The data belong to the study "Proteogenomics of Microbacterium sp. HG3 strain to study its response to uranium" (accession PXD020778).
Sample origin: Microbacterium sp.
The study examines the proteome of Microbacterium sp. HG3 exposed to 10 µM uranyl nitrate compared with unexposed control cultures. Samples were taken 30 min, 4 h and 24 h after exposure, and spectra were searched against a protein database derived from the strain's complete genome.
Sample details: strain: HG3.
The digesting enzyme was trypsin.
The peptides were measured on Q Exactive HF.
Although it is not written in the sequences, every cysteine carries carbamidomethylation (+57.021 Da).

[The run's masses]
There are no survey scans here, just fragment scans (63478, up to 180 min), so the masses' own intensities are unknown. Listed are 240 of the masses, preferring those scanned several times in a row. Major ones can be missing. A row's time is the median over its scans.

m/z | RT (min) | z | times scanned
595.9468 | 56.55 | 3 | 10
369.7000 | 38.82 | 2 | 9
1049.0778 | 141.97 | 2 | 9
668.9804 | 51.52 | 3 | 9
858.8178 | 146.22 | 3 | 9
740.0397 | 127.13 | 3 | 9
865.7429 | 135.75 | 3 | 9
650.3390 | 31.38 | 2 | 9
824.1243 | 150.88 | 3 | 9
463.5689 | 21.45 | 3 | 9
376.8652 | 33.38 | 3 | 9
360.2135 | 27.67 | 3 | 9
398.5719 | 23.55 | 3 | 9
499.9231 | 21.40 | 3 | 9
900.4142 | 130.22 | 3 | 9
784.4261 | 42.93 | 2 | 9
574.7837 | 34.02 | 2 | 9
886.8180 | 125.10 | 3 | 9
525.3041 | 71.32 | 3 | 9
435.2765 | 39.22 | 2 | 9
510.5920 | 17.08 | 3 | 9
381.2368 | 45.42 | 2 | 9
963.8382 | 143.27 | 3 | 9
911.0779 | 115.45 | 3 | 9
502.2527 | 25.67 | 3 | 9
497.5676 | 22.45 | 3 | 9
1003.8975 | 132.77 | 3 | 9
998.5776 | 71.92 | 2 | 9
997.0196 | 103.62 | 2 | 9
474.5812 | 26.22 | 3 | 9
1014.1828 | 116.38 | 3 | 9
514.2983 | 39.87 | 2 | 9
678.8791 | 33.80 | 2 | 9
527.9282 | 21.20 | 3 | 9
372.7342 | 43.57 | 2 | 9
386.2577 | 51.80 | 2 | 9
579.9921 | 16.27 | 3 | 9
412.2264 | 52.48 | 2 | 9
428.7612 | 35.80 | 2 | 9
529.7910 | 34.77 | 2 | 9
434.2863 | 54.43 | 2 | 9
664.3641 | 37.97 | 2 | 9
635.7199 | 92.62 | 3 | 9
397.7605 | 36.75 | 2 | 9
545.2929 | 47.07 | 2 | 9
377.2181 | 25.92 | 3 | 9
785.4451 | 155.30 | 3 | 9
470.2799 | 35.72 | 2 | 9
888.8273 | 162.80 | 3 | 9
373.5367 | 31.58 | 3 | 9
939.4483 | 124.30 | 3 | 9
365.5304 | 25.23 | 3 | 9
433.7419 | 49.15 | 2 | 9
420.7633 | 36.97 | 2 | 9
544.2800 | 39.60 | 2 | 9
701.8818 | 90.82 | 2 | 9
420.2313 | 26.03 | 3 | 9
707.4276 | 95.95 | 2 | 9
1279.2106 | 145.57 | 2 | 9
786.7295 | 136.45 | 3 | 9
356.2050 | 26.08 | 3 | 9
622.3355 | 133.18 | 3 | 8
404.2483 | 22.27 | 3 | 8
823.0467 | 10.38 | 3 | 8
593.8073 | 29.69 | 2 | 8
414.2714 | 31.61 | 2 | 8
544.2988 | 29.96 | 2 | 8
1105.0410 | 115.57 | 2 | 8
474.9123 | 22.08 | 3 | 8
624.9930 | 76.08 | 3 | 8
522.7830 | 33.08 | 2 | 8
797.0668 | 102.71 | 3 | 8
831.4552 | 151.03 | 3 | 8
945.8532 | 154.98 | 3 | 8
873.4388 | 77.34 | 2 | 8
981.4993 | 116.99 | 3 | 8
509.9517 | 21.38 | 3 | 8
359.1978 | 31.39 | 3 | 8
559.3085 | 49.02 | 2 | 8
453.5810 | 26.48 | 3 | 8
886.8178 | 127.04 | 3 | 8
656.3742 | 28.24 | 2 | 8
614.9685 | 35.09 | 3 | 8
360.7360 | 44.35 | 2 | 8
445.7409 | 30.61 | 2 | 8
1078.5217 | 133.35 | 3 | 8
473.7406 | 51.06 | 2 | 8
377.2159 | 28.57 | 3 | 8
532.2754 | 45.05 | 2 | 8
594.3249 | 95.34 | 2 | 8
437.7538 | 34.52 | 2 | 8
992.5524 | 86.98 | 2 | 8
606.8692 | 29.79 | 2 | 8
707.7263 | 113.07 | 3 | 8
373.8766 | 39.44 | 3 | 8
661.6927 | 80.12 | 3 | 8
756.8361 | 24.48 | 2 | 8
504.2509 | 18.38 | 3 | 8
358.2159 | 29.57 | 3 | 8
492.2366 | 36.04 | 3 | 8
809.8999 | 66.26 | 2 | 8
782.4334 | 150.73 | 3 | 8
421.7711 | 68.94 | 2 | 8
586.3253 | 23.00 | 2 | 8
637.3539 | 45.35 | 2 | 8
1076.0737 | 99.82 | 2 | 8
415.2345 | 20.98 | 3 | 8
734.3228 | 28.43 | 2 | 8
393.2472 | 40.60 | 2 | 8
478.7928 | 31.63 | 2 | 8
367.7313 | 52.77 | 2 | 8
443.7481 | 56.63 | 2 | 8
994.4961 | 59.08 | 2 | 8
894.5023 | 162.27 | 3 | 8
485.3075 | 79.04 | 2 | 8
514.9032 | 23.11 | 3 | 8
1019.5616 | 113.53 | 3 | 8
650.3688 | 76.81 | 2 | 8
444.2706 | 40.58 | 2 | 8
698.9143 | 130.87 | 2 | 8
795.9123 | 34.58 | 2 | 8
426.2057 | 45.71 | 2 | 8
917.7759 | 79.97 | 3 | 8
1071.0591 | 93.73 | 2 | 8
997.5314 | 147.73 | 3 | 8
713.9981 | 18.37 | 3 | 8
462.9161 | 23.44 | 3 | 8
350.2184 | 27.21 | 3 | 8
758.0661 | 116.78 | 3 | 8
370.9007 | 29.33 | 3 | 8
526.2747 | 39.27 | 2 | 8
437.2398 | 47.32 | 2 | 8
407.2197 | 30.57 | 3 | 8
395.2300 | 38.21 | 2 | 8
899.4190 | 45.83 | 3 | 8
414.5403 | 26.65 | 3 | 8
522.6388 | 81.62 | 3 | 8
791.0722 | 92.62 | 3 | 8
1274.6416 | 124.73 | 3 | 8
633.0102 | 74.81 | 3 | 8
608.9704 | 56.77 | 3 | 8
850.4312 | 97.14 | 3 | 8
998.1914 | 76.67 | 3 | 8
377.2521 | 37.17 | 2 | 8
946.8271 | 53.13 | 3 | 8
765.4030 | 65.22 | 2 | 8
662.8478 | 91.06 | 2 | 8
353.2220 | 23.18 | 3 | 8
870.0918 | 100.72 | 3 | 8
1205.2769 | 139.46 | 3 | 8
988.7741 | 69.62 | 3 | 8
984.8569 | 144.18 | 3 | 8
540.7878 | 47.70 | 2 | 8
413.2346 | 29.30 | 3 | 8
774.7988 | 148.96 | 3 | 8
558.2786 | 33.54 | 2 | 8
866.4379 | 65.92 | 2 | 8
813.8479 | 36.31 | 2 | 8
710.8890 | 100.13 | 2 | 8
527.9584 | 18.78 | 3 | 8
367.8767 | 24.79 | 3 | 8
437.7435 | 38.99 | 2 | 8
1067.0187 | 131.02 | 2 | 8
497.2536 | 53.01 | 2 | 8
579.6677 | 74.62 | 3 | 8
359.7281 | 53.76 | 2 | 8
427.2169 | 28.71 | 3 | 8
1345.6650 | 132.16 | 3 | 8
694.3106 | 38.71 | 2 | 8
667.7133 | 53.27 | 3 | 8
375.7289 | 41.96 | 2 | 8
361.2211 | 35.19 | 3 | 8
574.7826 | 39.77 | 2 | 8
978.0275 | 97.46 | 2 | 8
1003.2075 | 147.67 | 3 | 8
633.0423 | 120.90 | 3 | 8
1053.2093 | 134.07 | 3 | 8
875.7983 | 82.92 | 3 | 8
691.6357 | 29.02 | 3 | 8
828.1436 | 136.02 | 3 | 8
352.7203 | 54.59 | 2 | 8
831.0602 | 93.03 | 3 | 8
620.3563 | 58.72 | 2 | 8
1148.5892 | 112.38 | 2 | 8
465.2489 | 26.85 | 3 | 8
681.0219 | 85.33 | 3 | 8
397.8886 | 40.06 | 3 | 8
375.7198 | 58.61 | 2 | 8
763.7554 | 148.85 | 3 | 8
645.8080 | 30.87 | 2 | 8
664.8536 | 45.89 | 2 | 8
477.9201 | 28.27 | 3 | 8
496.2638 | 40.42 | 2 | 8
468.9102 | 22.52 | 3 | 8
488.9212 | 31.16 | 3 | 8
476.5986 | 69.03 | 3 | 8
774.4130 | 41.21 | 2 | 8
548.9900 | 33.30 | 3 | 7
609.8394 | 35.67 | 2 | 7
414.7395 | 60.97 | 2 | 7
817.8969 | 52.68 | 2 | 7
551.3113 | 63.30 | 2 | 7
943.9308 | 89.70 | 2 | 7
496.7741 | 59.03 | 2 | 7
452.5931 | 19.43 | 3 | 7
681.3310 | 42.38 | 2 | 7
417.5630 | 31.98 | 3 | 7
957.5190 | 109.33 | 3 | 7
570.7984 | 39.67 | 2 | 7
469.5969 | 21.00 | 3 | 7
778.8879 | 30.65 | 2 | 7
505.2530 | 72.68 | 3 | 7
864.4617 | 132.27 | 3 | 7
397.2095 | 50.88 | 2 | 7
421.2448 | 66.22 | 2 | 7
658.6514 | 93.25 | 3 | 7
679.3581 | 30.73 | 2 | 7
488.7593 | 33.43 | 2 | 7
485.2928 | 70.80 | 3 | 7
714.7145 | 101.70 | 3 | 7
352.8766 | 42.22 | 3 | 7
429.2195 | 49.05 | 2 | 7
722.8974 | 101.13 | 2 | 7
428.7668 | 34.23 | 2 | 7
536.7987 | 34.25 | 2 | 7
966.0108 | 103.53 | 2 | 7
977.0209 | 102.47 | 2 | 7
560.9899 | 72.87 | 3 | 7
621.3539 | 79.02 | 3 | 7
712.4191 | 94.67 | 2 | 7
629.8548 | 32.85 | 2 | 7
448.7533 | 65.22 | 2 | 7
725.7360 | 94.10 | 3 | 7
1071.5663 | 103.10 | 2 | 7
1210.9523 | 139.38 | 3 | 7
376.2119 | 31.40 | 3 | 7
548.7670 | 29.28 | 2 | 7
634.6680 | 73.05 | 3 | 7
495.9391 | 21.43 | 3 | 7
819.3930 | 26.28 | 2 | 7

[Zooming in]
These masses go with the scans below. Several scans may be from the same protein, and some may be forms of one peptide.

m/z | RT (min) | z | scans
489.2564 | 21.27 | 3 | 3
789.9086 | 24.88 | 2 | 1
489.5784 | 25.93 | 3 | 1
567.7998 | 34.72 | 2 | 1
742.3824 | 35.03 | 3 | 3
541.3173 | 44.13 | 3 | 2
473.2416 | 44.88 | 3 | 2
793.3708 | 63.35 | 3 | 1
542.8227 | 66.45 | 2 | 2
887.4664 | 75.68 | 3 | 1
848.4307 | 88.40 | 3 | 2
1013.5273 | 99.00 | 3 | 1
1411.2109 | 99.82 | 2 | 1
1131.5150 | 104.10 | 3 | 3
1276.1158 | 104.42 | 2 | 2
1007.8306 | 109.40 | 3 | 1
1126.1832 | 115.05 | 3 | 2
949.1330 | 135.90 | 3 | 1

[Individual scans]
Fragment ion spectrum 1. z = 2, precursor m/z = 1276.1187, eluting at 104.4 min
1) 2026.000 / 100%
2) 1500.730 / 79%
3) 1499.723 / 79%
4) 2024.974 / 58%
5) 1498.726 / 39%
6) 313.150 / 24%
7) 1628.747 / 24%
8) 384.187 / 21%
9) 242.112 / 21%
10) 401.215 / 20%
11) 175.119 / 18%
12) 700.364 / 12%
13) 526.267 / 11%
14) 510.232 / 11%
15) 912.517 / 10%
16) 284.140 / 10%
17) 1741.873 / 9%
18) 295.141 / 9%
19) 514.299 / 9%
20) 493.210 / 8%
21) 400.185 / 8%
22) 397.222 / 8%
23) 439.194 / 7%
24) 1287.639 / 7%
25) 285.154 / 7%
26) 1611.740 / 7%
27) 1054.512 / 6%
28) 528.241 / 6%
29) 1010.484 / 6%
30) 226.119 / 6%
Possible identities:
1) SGPASQPWLEPDVCDVIGELPER | probable
Annotated peaks: 175.119 y1, 226.119 internal GPA, 242.112 b3, 295.141 b4-H2O, 313.150 b4, 384.187 y3-NH3, 397.222 internal PWL, 400.185 b5, 401.215 y3, 510.232 b6-H2O, 514.299 y4, 526.267 internal PWLE, 528.241 b6, 700.364 y6, 912.517 y8, 1498.726 y13

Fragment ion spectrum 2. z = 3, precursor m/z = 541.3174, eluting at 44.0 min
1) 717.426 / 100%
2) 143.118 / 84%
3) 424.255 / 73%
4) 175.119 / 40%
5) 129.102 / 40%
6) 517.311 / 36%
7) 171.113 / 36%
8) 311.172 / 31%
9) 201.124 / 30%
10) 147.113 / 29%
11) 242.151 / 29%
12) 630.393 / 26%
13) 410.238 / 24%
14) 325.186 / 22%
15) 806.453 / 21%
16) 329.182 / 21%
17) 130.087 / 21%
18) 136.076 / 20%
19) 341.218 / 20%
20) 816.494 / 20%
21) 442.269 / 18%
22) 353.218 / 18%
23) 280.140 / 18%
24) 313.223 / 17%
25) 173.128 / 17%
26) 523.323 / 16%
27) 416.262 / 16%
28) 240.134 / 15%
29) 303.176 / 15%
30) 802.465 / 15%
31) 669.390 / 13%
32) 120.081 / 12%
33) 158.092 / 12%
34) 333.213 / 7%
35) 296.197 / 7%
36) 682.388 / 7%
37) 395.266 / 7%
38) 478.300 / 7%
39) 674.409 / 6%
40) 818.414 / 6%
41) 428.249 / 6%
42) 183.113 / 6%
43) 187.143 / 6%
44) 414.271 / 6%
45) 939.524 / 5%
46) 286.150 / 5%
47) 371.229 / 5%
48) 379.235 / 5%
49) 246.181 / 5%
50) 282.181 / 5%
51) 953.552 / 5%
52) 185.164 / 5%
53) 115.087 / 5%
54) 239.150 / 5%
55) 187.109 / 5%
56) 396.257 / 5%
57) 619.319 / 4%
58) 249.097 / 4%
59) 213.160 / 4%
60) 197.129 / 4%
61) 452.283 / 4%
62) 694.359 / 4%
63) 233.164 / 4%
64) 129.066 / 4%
Possible identities:
1) GLQKLEHVSITLGAR | secure
Annotated peaks: 129.066 internal GA, 143.118 a2, 158.092 y1-NH3, 171.113 b2, 173.128 internal SI-CO, 175.119 y1, 183.113 internal SI-H2O, 187.109 internal VS, 201.124 internal SI, 242.151 internal LQ, 286.150 y3-NH3, 303.176 y3, 353.218 internal KLE-H2O, 371.229 internal KLE, 410.238 b4-NH3, 416.262 y4, 517.311 y5, 523.323 b5-NH3, 630.393 y6, 669.390 b6, 717.426 y7, 806.453 b7, 816.494 y8, 953.552 y9

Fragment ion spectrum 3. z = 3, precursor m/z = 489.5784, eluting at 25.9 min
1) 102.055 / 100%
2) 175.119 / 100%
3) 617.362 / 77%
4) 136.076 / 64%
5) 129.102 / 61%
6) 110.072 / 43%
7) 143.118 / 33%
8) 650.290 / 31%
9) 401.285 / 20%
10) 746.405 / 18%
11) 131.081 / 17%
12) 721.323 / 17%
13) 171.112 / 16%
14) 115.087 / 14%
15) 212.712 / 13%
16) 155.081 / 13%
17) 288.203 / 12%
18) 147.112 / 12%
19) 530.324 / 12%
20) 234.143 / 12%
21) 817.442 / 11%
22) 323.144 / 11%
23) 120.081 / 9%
Possible identities:
1) AGHGPTEAESELIR | secure
Annotated peaks: 102.055 imm(E), 110.072 imm(H), 155.081 internal GP, 175.119 y1, 288.203 y2, 323.144 b4, 401.285 y3, 530.324 y4, 617.362 y5, 650.290 b7, 721.323 b8, 746.405 y6, 817.442 y7

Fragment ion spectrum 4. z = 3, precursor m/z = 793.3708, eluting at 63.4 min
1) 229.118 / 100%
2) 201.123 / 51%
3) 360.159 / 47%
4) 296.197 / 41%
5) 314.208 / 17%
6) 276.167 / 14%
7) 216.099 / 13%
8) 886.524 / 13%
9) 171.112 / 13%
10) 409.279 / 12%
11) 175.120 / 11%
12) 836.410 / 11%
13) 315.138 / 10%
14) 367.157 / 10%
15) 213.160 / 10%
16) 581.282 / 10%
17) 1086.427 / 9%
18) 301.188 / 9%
Possible identities:
1) DLMIPTPECTREDGSIASETR | uncertain
Annotated peaks: 175.120 y1, 201.123 a2, 229.118 b2, 276.167 y2, 360.159 b3

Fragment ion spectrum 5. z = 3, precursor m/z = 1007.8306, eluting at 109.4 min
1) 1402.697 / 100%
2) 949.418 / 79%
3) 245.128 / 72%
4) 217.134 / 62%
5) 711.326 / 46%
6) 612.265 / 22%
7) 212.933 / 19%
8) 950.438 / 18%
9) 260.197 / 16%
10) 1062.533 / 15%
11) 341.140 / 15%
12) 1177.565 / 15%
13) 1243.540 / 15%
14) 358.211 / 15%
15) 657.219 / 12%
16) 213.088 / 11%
Possible identities:
1) DPEGNVVFTNSTPFLPQDNNMSSLGVLK with an M+1 precursor | uncertain
Annotated peaks: 213.088 b2, 217.134 internal PF-CO, 245.128 internal PF, 260.197 y2, 358.211 internal PFL, 612.265 b6, 711.326 b7, 1177.565 y11, 1243.540 b12-H2O, 1402.697 y13

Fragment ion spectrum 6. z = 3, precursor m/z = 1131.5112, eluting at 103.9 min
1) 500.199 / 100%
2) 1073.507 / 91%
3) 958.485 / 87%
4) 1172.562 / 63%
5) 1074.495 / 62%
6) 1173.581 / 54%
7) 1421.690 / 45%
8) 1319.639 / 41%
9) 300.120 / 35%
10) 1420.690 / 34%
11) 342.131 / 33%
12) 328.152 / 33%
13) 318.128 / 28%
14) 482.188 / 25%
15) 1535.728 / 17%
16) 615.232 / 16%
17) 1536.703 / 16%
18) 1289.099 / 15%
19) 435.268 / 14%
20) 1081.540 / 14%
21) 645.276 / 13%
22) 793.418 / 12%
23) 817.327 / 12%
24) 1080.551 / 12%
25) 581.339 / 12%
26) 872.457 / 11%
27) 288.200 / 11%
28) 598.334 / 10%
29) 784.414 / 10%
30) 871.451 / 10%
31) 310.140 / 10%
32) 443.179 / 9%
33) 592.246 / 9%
Possible identities:
1) TTDPETGDPVLRDPDTM[Oxidation]DTFVDSSWYFLR | secure
Annotated peaks: 288.200 y2, 300.120 b3-H2O, 310.140 internal PET-H2O, 318.128 b3, 328.152 internal PET, 342.131 internal DPE, 435.268 y3, 443.179 internal TDPE, 500.199 internal PETGD, 581.339 internal PVLRD, 598.334 y4, 645.276 b6, 784.414 y5, 817.327 b8, 871.451 y6, 958.485 y7, 1073.507 y8, 1172.562 y9, 1319.639 y10, 1420.690 y11, 1421.690 y11 M+1, 1535.728 y12

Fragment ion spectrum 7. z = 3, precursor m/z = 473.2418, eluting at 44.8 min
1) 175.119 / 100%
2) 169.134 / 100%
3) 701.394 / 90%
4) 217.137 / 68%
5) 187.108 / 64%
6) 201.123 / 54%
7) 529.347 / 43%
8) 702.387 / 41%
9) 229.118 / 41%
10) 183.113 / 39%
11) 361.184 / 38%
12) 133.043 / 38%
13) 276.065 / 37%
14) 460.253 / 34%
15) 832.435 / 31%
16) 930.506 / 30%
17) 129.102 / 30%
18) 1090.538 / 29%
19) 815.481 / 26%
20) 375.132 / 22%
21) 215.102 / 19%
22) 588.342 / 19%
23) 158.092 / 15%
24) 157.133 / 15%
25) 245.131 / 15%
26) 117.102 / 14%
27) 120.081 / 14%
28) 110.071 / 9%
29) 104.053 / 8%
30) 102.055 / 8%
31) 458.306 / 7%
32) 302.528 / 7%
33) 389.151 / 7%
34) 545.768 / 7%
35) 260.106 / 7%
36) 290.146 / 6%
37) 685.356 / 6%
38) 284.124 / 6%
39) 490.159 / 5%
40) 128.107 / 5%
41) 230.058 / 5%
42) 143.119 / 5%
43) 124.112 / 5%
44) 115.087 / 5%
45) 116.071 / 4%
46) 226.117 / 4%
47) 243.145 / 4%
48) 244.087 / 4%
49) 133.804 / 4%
Possible identities:
1) LDVCDINKVADR | secure
Annotated peaks: 133.043 imm(C(cam)), 158.092 y1-NH3, 175.119 y1, 201.123 a2, 229.118 b2, 290.146 y2, 361.184 y3, 375.132 internal DVC, 389.151 internal CDI, 460.253 y4, 490.159 internal DVCD, 545.768 y9++, 588.342 y5, 685.356 y6-NH3, 702.387 y6, 815.481 y7, 930.506 y8, 1090.538 y9

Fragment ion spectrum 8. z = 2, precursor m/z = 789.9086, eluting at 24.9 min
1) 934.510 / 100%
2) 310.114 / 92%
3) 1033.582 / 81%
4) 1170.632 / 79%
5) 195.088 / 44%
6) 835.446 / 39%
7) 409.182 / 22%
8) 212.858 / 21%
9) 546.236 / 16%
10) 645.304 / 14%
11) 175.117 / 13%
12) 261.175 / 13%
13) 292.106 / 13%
Possible identities:
1) GHDVHVVALNQAYR | secure
Annotated peaks: 175.117 y1, 195.088 b2, 292.106 b3-H2O, 310.114 b3, 409.182 b4, 546.236 b5, 645.304 b6, 835.446 y7, 934.510 y8, 1033.582 y9, 1170.632 y10

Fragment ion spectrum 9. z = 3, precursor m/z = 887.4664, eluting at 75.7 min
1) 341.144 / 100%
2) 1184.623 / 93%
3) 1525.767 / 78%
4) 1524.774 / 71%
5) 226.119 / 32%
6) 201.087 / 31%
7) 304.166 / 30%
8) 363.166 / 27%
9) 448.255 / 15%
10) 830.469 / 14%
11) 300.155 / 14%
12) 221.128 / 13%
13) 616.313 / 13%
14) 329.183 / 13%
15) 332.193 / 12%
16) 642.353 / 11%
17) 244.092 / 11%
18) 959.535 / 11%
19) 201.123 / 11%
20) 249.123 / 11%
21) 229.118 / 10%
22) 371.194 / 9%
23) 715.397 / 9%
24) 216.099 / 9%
Possible identities:
1) FTGGIGTVGVFVPQDPGAEGELAKQGK with an M+1 precursor | uncertain
Annotated peaks: 216.099 internal TGG, 221.128 a2, 226.119 internal PGA, 249.123 b2, 300.155 internal GEL, 304.166 internal GVF, 329.183 internal TGGI, 332.193 y3, 341.144 internal PQD, 363.166 b4, 371.194 internal GELA, 616.313 b7-H2O, 830.469 y8, 1184.623 y12, 1524.774 y15, 1525.767 y15 M+1

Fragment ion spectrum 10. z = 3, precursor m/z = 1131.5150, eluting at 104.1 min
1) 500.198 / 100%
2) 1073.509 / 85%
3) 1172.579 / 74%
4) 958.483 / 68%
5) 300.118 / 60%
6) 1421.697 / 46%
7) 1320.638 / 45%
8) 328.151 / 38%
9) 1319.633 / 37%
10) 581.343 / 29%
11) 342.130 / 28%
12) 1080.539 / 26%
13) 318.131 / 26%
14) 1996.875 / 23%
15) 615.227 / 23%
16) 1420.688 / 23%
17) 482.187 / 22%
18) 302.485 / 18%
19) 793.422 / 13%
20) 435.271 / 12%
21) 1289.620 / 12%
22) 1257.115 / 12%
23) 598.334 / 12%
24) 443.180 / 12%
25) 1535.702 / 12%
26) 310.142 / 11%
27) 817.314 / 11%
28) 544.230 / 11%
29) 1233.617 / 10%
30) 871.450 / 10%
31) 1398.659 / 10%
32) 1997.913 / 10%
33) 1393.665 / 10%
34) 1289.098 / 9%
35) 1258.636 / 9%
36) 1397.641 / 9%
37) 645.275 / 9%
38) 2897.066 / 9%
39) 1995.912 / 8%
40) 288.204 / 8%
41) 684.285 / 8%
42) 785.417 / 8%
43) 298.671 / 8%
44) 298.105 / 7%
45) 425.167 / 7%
The same precursor as scan 6 and at about the same time. The peaks in common include scan 6's y4, y6, y7, y8, y9, y10, y11 and y12.
Possible identities:
1) TTDPETGDPVLRDPDTM[Oxidation]DTFVDSSWYFLR | secure
Annotated peaks: 288.204 y2, 300.118 b3-H2O, 310.142 internal PET-H2O, 318.131 b3, 328.151 internal PET, 342.130 internal DPE, 435.271 y3, 443.180 internal TDPE, 500.198 internal PETGD, 544.230 b5, 581.343 internal PVLRD, 598.334 y4, 645.275 b6, 684.285 b7-H2O, 817.314 b8, 871.450 y6, 958.483 y7, 1073.509 y8, 1172.579 y9, 1319.633 y10, 1320.638 y10 M+1, 1397.641 b13, 1420.688 y11, 1535.702 y12, 1995.912 y16

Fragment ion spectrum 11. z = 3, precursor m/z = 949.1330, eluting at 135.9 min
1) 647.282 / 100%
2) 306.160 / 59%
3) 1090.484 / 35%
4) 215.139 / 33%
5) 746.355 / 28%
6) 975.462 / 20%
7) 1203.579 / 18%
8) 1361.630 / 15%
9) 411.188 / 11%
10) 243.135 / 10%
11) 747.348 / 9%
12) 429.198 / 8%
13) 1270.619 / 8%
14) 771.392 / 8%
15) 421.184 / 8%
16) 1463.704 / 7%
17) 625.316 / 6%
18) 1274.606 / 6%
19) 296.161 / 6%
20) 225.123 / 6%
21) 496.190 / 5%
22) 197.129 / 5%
Possible identities:
1) EIADPVSTSIADALTSALDTQVPEDMR | secure
Annotated peaks: 197.129 internal PV, 215.139 a2, 225.123 b2-H2O, 243.135 b2, 296.161 b3-H2O, 306.160 y2, 411.188 b4-H2O, 421.184 y3, 429.198 b4, 625.316 b6, 647.282 y5, 746.355 y6, 975.462 y8, 1090.484 y9, 1203.579 y10, 1270.619 b13, 1274.606 y11, 1361.630 y12

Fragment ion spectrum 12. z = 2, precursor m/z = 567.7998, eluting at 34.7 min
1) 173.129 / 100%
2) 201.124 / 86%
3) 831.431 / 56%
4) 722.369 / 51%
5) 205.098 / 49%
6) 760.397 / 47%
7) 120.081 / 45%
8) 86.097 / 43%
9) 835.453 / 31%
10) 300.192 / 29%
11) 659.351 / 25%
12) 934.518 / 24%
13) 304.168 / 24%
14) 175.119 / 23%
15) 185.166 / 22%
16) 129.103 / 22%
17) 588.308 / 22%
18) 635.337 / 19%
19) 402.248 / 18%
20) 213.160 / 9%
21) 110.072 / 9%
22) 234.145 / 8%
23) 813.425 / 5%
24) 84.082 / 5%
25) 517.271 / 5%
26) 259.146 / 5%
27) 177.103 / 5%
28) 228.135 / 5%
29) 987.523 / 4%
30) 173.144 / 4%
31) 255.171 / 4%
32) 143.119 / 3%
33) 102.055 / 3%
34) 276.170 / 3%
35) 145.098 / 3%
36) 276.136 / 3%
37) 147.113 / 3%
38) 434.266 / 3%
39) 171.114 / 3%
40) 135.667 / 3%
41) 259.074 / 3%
Possible identities:
1) FGVATAADVQR | secure
Source protein: Flagellar hook-associated protein 1 (flgK, A0AAD3ZXY3, Microbacterium maritypicum)
Annotated peaks: 120.081 imm(F), 175.119 y1, 177.103 a2, 205.098 b2, 228.135 internal GVA, 276.170 a3, 304.168 b3, 402.248 y3, 517.271 y4, 588.308 y5, 659.351 y6, 760.397 y7, 813.425 y8-H2O, 831.431 y8, 987.523 y10
Another precursor seems to contribute: SIVISGGSSLSK (2+), giving 147.113 y1, 201.124 b2, 234.145 y2, 300.192 b3, 635.337 y7, 722.369 y8, 835.453 y9, 934.518 y10

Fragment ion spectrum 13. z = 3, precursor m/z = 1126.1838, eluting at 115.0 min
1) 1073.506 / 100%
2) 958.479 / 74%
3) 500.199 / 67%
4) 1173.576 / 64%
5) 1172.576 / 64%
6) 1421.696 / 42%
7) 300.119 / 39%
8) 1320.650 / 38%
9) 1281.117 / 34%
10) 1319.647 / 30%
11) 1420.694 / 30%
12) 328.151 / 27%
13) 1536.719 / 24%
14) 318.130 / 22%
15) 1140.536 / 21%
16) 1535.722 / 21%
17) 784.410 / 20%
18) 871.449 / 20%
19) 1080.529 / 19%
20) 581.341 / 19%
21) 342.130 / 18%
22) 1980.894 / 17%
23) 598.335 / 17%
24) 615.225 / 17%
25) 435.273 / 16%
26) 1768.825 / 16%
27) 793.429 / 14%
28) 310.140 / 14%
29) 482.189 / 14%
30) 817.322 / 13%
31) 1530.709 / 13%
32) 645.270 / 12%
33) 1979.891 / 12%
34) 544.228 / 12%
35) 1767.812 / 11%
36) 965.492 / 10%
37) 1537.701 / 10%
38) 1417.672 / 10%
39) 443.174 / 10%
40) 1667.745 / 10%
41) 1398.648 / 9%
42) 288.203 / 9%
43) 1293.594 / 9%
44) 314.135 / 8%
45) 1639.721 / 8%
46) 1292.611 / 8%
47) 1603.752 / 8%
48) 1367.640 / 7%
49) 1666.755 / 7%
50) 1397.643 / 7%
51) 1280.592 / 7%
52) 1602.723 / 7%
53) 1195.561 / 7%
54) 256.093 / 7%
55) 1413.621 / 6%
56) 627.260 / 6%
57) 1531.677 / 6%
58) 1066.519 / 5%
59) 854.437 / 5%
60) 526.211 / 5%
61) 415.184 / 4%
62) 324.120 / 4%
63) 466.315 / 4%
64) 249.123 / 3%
Compared with scan 6, this peptide measures about 15.98 Da lighter. The peaks in common include scan 6's y5, y6, y7, y8, y9, y10, y11 and y12.
Possible identities:
1) TTDPETGDPVLRDPDTMDTFVDSSWYFLR | secure
Annotated peaks: 249.123 internal TF, 288.203 y2, 300.119 b3-H2O, 310.140 internal PET-H2O, 314.135 internal TDP, 318.130 b3, 324.120 internal DPE-H2O, 328.151 internal PET, 342.130 internal DPE, 415.184 b4, 435.273 y3, 443.174 internal TDPE, 466.315 internal PVLR, 500.199 internal PETGD, 526.211 b5-H2O, 544.228 b5, 581.341 internal PVLRD, 598.335 y4, 627.260 b6-H2O, 645.270 b6, 784.410 y5, 817.322 b8, 871.449 y6, 958.479 y7, 1073.506 y8, 1172.576 y9, 1173.576 y9 M+1, 1319.647 y10, 1320.650 y10 M+1, 1397.643 b13, 1398.648 b13 M+1, 1420.694 y11, 1421.696 y11 M+1, 1535.722 y12, 1536.719 y12 M+1, 1666.755 y13, 1667.745 y13 M+1, 1767.812 y14, 1768.825 y14 M+1, 1979.891 y16, 1980.894 y16 M+1

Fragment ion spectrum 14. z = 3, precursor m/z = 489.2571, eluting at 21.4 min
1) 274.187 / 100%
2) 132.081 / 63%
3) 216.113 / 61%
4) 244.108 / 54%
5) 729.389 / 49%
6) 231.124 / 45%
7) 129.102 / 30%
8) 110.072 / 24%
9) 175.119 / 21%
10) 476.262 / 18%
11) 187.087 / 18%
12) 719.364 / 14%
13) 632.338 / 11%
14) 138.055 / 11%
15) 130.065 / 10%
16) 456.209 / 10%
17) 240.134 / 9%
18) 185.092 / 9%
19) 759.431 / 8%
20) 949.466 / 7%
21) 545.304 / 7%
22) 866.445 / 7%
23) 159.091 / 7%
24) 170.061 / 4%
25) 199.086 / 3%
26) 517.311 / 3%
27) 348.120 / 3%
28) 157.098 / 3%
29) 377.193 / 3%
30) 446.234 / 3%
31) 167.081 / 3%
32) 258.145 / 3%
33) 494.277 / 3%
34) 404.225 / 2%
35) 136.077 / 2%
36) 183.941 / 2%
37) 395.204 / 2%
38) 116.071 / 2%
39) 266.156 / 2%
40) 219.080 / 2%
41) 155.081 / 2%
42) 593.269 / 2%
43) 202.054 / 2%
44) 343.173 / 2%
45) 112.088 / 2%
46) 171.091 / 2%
Possible identities:
1) GWVEKHPSVGDVR | secure
Annotated peaks: 110.072 imm(H), 112.088 imm(R-NH3), 129.102 internal VG-CO, 157.098 internal VG, 159.091 imm(W), 167.081 internal PS-H2O, 175.119 y1, 185.092 internal PS, 216.113 a2, 240.134 internal EK-H2O, 244.108 b2, 258.145 internal EK, 274.187 y2, 343.173 b3, 377.193 internal EKH-H2O, 395.204 internal EKH, 446.234 y4, 456.209 internal PSVGD, 545.304 y5, 632.338 y6, 719.364 b6-H2O, 729.389 y7, 866.445 y8

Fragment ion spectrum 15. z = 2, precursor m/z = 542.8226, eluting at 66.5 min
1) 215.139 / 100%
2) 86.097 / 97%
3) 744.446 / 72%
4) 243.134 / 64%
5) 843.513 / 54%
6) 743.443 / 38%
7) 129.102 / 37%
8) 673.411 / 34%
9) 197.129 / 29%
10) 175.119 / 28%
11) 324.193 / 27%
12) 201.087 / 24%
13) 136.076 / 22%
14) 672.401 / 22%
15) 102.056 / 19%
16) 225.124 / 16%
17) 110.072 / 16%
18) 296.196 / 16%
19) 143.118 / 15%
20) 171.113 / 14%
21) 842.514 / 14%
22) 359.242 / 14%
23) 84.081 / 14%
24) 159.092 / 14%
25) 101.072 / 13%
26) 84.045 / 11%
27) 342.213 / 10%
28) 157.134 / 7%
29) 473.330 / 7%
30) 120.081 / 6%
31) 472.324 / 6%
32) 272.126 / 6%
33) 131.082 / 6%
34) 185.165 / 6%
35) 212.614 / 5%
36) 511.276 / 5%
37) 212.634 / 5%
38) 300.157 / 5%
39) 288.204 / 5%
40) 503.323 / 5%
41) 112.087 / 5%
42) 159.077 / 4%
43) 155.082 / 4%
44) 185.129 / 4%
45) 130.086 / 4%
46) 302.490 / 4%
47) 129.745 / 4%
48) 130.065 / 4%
Possible identities:
1) ELVAEAIALR | secure
Annotated peaks: 84.045 imm(E-H2O), 86.097 imm(L/I), 102.056 a1, 112.087 imm(R-NH3), 143.118 internal VA-CO, 157.134 internal AI-CO, 171.113 internal VA, 175.119 y1, 185.129 internal AI, 201.087 internal AE, 215.139 a2, 225.124 b2-H2O, 243.134 b2, 272.126 internal AEA, 288.204 y2, 300.157 internal VAE, 324.193 b3-H2O, 342.213 y3-NH3, 359.242 y3, 472.324 y4, 672.401 y6, 743.443 y7, 842.514 y8

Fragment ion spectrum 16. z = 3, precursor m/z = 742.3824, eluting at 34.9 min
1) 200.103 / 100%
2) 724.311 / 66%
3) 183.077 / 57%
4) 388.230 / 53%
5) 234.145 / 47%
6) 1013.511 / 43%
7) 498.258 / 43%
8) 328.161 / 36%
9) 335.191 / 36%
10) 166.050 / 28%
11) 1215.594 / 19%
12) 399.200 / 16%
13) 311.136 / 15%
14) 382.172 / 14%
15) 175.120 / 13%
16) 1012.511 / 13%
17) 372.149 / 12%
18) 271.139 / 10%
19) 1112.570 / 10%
Possible identities:
1) AQQAAVDAVRPGATASEVDAAAR | probable
Annotated peaks: 175.120 y1, 183.077 b2-NH3, 200.103 b2, 271.139 internal QAA, 311.136 b3-NH3, 328.161 b3, 382.172 b4-NH3, 388.230 y4, 399.200 b4, 1013.511 y21++, 1215.594 y13

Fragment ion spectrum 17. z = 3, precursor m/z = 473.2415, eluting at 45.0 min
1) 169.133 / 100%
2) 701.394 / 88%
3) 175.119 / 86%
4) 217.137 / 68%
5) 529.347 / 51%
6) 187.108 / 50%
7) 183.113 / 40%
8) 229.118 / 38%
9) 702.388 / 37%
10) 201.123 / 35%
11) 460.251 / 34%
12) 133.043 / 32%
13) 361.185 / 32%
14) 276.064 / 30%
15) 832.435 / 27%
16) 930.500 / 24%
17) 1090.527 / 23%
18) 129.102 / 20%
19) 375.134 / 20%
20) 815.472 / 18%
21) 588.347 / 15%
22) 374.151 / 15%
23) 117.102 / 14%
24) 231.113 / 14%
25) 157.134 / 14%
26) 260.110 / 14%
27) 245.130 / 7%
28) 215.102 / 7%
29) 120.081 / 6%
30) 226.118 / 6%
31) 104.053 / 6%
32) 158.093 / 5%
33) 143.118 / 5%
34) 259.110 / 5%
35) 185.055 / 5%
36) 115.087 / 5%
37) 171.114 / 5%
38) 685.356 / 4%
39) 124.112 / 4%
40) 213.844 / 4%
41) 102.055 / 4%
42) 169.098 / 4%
The same precursor as scan 7 and at about the same time. The peaks in common include that scan's y1, y3, y4, y5, y6, y7, y8 and y9.
Possible identities:
1) LDVCDINKVADR | secure
Annotated peaks: 133.043 imm(C(cam)), 158.093 y1-NH3, 175.119 y1, 201.123 a2, 229.118 b2, 361.185 y3, 375.134 internal DVC, 460.251 y4, 588.347 y5, 685.356 y6-NH3, 702.388 y6, 815.472 y7, 930.500 y8, 1090.527 y9

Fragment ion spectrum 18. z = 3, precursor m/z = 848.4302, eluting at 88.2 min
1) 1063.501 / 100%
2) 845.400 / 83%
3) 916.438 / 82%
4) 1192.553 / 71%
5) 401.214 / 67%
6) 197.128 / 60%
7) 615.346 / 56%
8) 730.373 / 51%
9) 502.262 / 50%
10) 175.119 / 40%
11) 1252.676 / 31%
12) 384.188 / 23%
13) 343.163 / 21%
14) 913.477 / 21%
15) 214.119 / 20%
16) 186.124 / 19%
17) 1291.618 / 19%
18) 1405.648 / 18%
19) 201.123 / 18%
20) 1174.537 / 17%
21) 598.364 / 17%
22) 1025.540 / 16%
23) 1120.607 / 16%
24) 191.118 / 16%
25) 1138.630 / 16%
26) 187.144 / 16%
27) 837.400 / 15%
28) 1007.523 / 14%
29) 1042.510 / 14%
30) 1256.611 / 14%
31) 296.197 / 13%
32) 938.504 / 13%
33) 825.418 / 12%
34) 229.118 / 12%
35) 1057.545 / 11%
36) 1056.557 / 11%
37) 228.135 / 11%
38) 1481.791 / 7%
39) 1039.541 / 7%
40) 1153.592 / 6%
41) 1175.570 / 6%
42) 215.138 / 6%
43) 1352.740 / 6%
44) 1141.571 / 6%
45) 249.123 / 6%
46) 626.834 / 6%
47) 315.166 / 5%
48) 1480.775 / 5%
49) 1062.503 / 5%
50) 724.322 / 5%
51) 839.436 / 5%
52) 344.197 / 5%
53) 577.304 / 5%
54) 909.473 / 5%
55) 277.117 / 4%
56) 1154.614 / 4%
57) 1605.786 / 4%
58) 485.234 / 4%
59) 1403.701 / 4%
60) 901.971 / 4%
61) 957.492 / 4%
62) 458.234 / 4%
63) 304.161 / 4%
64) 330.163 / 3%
Possible identities:
1) VPVFTGHSLSINVEFADDITPER | secure
Annotated peaks: 175.119 y1, 186.124 internal NV-CO, 187.144 internal IT-CO, 197.128 b2, 201.123 internal SL, 214.119 internal NV, 215.138 internal IT, 228.135 internal IN, 229.118 internal VE, 249.123 internal FT, 277.117 internal EF, 296.197 b3, 304.161 y2, 315.166 internal SIN, 330.163 internal DIT, 343.163 internal NVE, 344.197 internal PVF, 384.188 y3-NH3, 401.214 y3, 485.234 y4-NH3, 502.262 y4, 615.346 y5, 626.834 b12++, 730.373 y6, 825.418 b8, 845.400 y7, 916.438 y8, 938.504 b9, 1007.523 b10-H2O, 1025.540 b10, 1042.510 y19-NH3++, 1063.501 y9, 1120.607 b11-H2O, 1138.630 b11, 1174.537 y10-H2O, 1192.553 y10, 1252.676 b12, 1291.618 y11, 1405.648 y12, 1480.775 b14, 1481.791 b14 M+1, 1605.786 y14
Another precursor seems to contribute: HRDWELPAGLLDVEGEEPLAAAR (3+), giving 598.364 y6, 837.400 b6, 913.477 y9, 1256.611 y12, 1403.701 b12

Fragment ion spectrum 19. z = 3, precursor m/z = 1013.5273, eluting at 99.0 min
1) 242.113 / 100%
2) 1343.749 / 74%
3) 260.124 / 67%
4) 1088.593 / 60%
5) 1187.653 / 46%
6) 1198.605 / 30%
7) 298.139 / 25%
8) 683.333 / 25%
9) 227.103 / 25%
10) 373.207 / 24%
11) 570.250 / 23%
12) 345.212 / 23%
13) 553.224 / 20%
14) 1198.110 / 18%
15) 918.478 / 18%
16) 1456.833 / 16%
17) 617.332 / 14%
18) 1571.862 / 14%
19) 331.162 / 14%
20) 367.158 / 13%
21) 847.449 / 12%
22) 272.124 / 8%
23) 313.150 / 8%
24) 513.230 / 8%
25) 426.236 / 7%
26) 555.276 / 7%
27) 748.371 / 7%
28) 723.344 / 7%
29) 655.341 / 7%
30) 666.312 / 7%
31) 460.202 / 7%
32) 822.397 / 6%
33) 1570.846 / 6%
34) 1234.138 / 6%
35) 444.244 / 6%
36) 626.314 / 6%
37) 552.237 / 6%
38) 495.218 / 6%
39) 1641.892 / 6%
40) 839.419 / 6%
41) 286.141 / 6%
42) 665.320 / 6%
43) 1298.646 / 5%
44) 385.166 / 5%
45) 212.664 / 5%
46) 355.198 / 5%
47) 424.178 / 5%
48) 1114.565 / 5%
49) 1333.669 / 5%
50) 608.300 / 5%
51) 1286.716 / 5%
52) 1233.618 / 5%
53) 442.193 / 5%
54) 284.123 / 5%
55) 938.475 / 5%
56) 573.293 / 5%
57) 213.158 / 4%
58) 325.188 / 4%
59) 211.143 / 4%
Possible identities:
1) STAIAEAPADTTEETGIQSFIVTFNIRR | uncertain
Annotated peaks: 242.113 b3-H2O, 260.124 b3, 272.124 internal AEA, 284.123 internal PAD, 345.212 a4, 355.198 b4-H2O, 373.207 b4, 426.236 b5-H2O, 444.244 b5, 555.276 b6-H2O, 573.293 b6, 626.314 b7-H2O, 1198.110 y21++, 1198.605 y21++ M+1, 1233.618 y22++, 1333.669 y24++
Another precursor seems to contribute: PEASANIGVVGLAVMGSNLAR (2+), giving 227.103 b2, 298.139 b3, 570.250 b6, 617.332 y6, 683.333 b7, 748.371 y7, 839.419 b9, 918.478 y9, 1187.653 y12, 1286.716 y13, 1343.749 y14, 1456.833 y15

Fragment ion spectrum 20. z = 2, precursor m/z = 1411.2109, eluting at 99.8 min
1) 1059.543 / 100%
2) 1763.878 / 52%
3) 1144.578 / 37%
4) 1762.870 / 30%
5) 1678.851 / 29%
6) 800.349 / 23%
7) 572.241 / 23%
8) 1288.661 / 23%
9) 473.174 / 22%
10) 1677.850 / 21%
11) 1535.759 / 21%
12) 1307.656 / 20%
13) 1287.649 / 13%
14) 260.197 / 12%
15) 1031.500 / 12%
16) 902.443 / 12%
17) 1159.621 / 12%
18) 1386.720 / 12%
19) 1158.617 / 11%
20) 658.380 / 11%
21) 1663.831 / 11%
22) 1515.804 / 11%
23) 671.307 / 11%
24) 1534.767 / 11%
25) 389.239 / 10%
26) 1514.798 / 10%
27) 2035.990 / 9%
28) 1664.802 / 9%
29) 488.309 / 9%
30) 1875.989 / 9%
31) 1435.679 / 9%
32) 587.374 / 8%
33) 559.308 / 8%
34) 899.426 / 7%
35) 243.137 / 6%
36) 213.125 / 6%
Possible identities:
1) KSTLEVEDEIYQVEVPMEDVVEIK | secure
Annotated peaks: 243.137 internal LE, 260.197 y2, 389.239 y3, 473.174 internal PMED, 488.309 y4, 559.308 b5, 572.241 internal PMEDV, 587.374 y5, 658.380 b6, 671.307 internal PMEDVV, 902.443 b8, 1031.500 b9, 1059.543 y9, 1144.578 b10, 1158.617 y10, 1159.621 y10 M+1, 1287.649 y11, 1307.656 b11, 1386.720 y12, 1435.679 b12, 1514.798 y13, 1515.804 y13 M+1, 1534.767 b13, 1663.831 b14, 1677.850 y14, 1678.851 y14 M+1, 1762.870 b15, 1763.878 b15 M+1

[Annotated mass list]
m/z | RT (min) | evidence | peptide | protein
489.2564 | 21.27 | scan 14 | GWVEKHPSVGDVR | -
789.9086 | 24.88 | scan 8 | GHDVHVVALNQAYR | -
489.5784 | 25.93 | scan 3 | AGHGPTEAESELIR | -
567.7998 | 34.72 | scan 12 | FGVATAADVQR | flgK
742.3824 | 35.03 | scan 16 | AQQAAVDAVRPGATASEVDAAAR | -
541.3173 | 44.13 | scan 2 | GLQKLEHVSITLGAR | -
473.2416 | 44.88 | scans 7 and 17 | LDVCDINKVADR | -
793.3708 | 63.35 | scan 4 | DLMIPTPECTREDGSIASETR (uncertain) | -
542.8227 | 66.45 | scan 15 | ELVAEAIALR | -
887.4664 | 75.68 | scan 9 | FTGGIGTVGVFVPQDPGAEGELAKQGK with an M+1 precursor (uncertain) | -
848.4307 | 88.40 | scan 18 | VPVFTGHSLSINVEFADDITPER | -
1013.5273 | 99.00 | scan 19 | STAIAEAPADTTEETGIQSFIVTFNIRR (uncertain) | -
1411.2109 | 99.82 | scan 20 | KSTLEVEDEIYQVEVPMEDVVEIK | -
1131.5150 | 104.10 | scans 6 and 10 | TTDPETGDPVLRDPDTM[Oxidation]DTFVDSSWYFLR | -
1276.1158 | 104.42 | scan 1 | SGPASQPWLEPDVCDVIGELPER | -
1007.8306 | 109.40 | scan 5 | DPEGNVVFTNSTPFLPQDNNMSSLGVLK with an M+1 precursor (uncertain) | -
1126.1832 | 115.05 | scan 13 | TTDPETGDPVLRDPDTMDTFVDSSWYFLR | -
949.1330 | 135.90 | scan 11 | EIADPVSTSIADALTSALDTQVPEDMR | -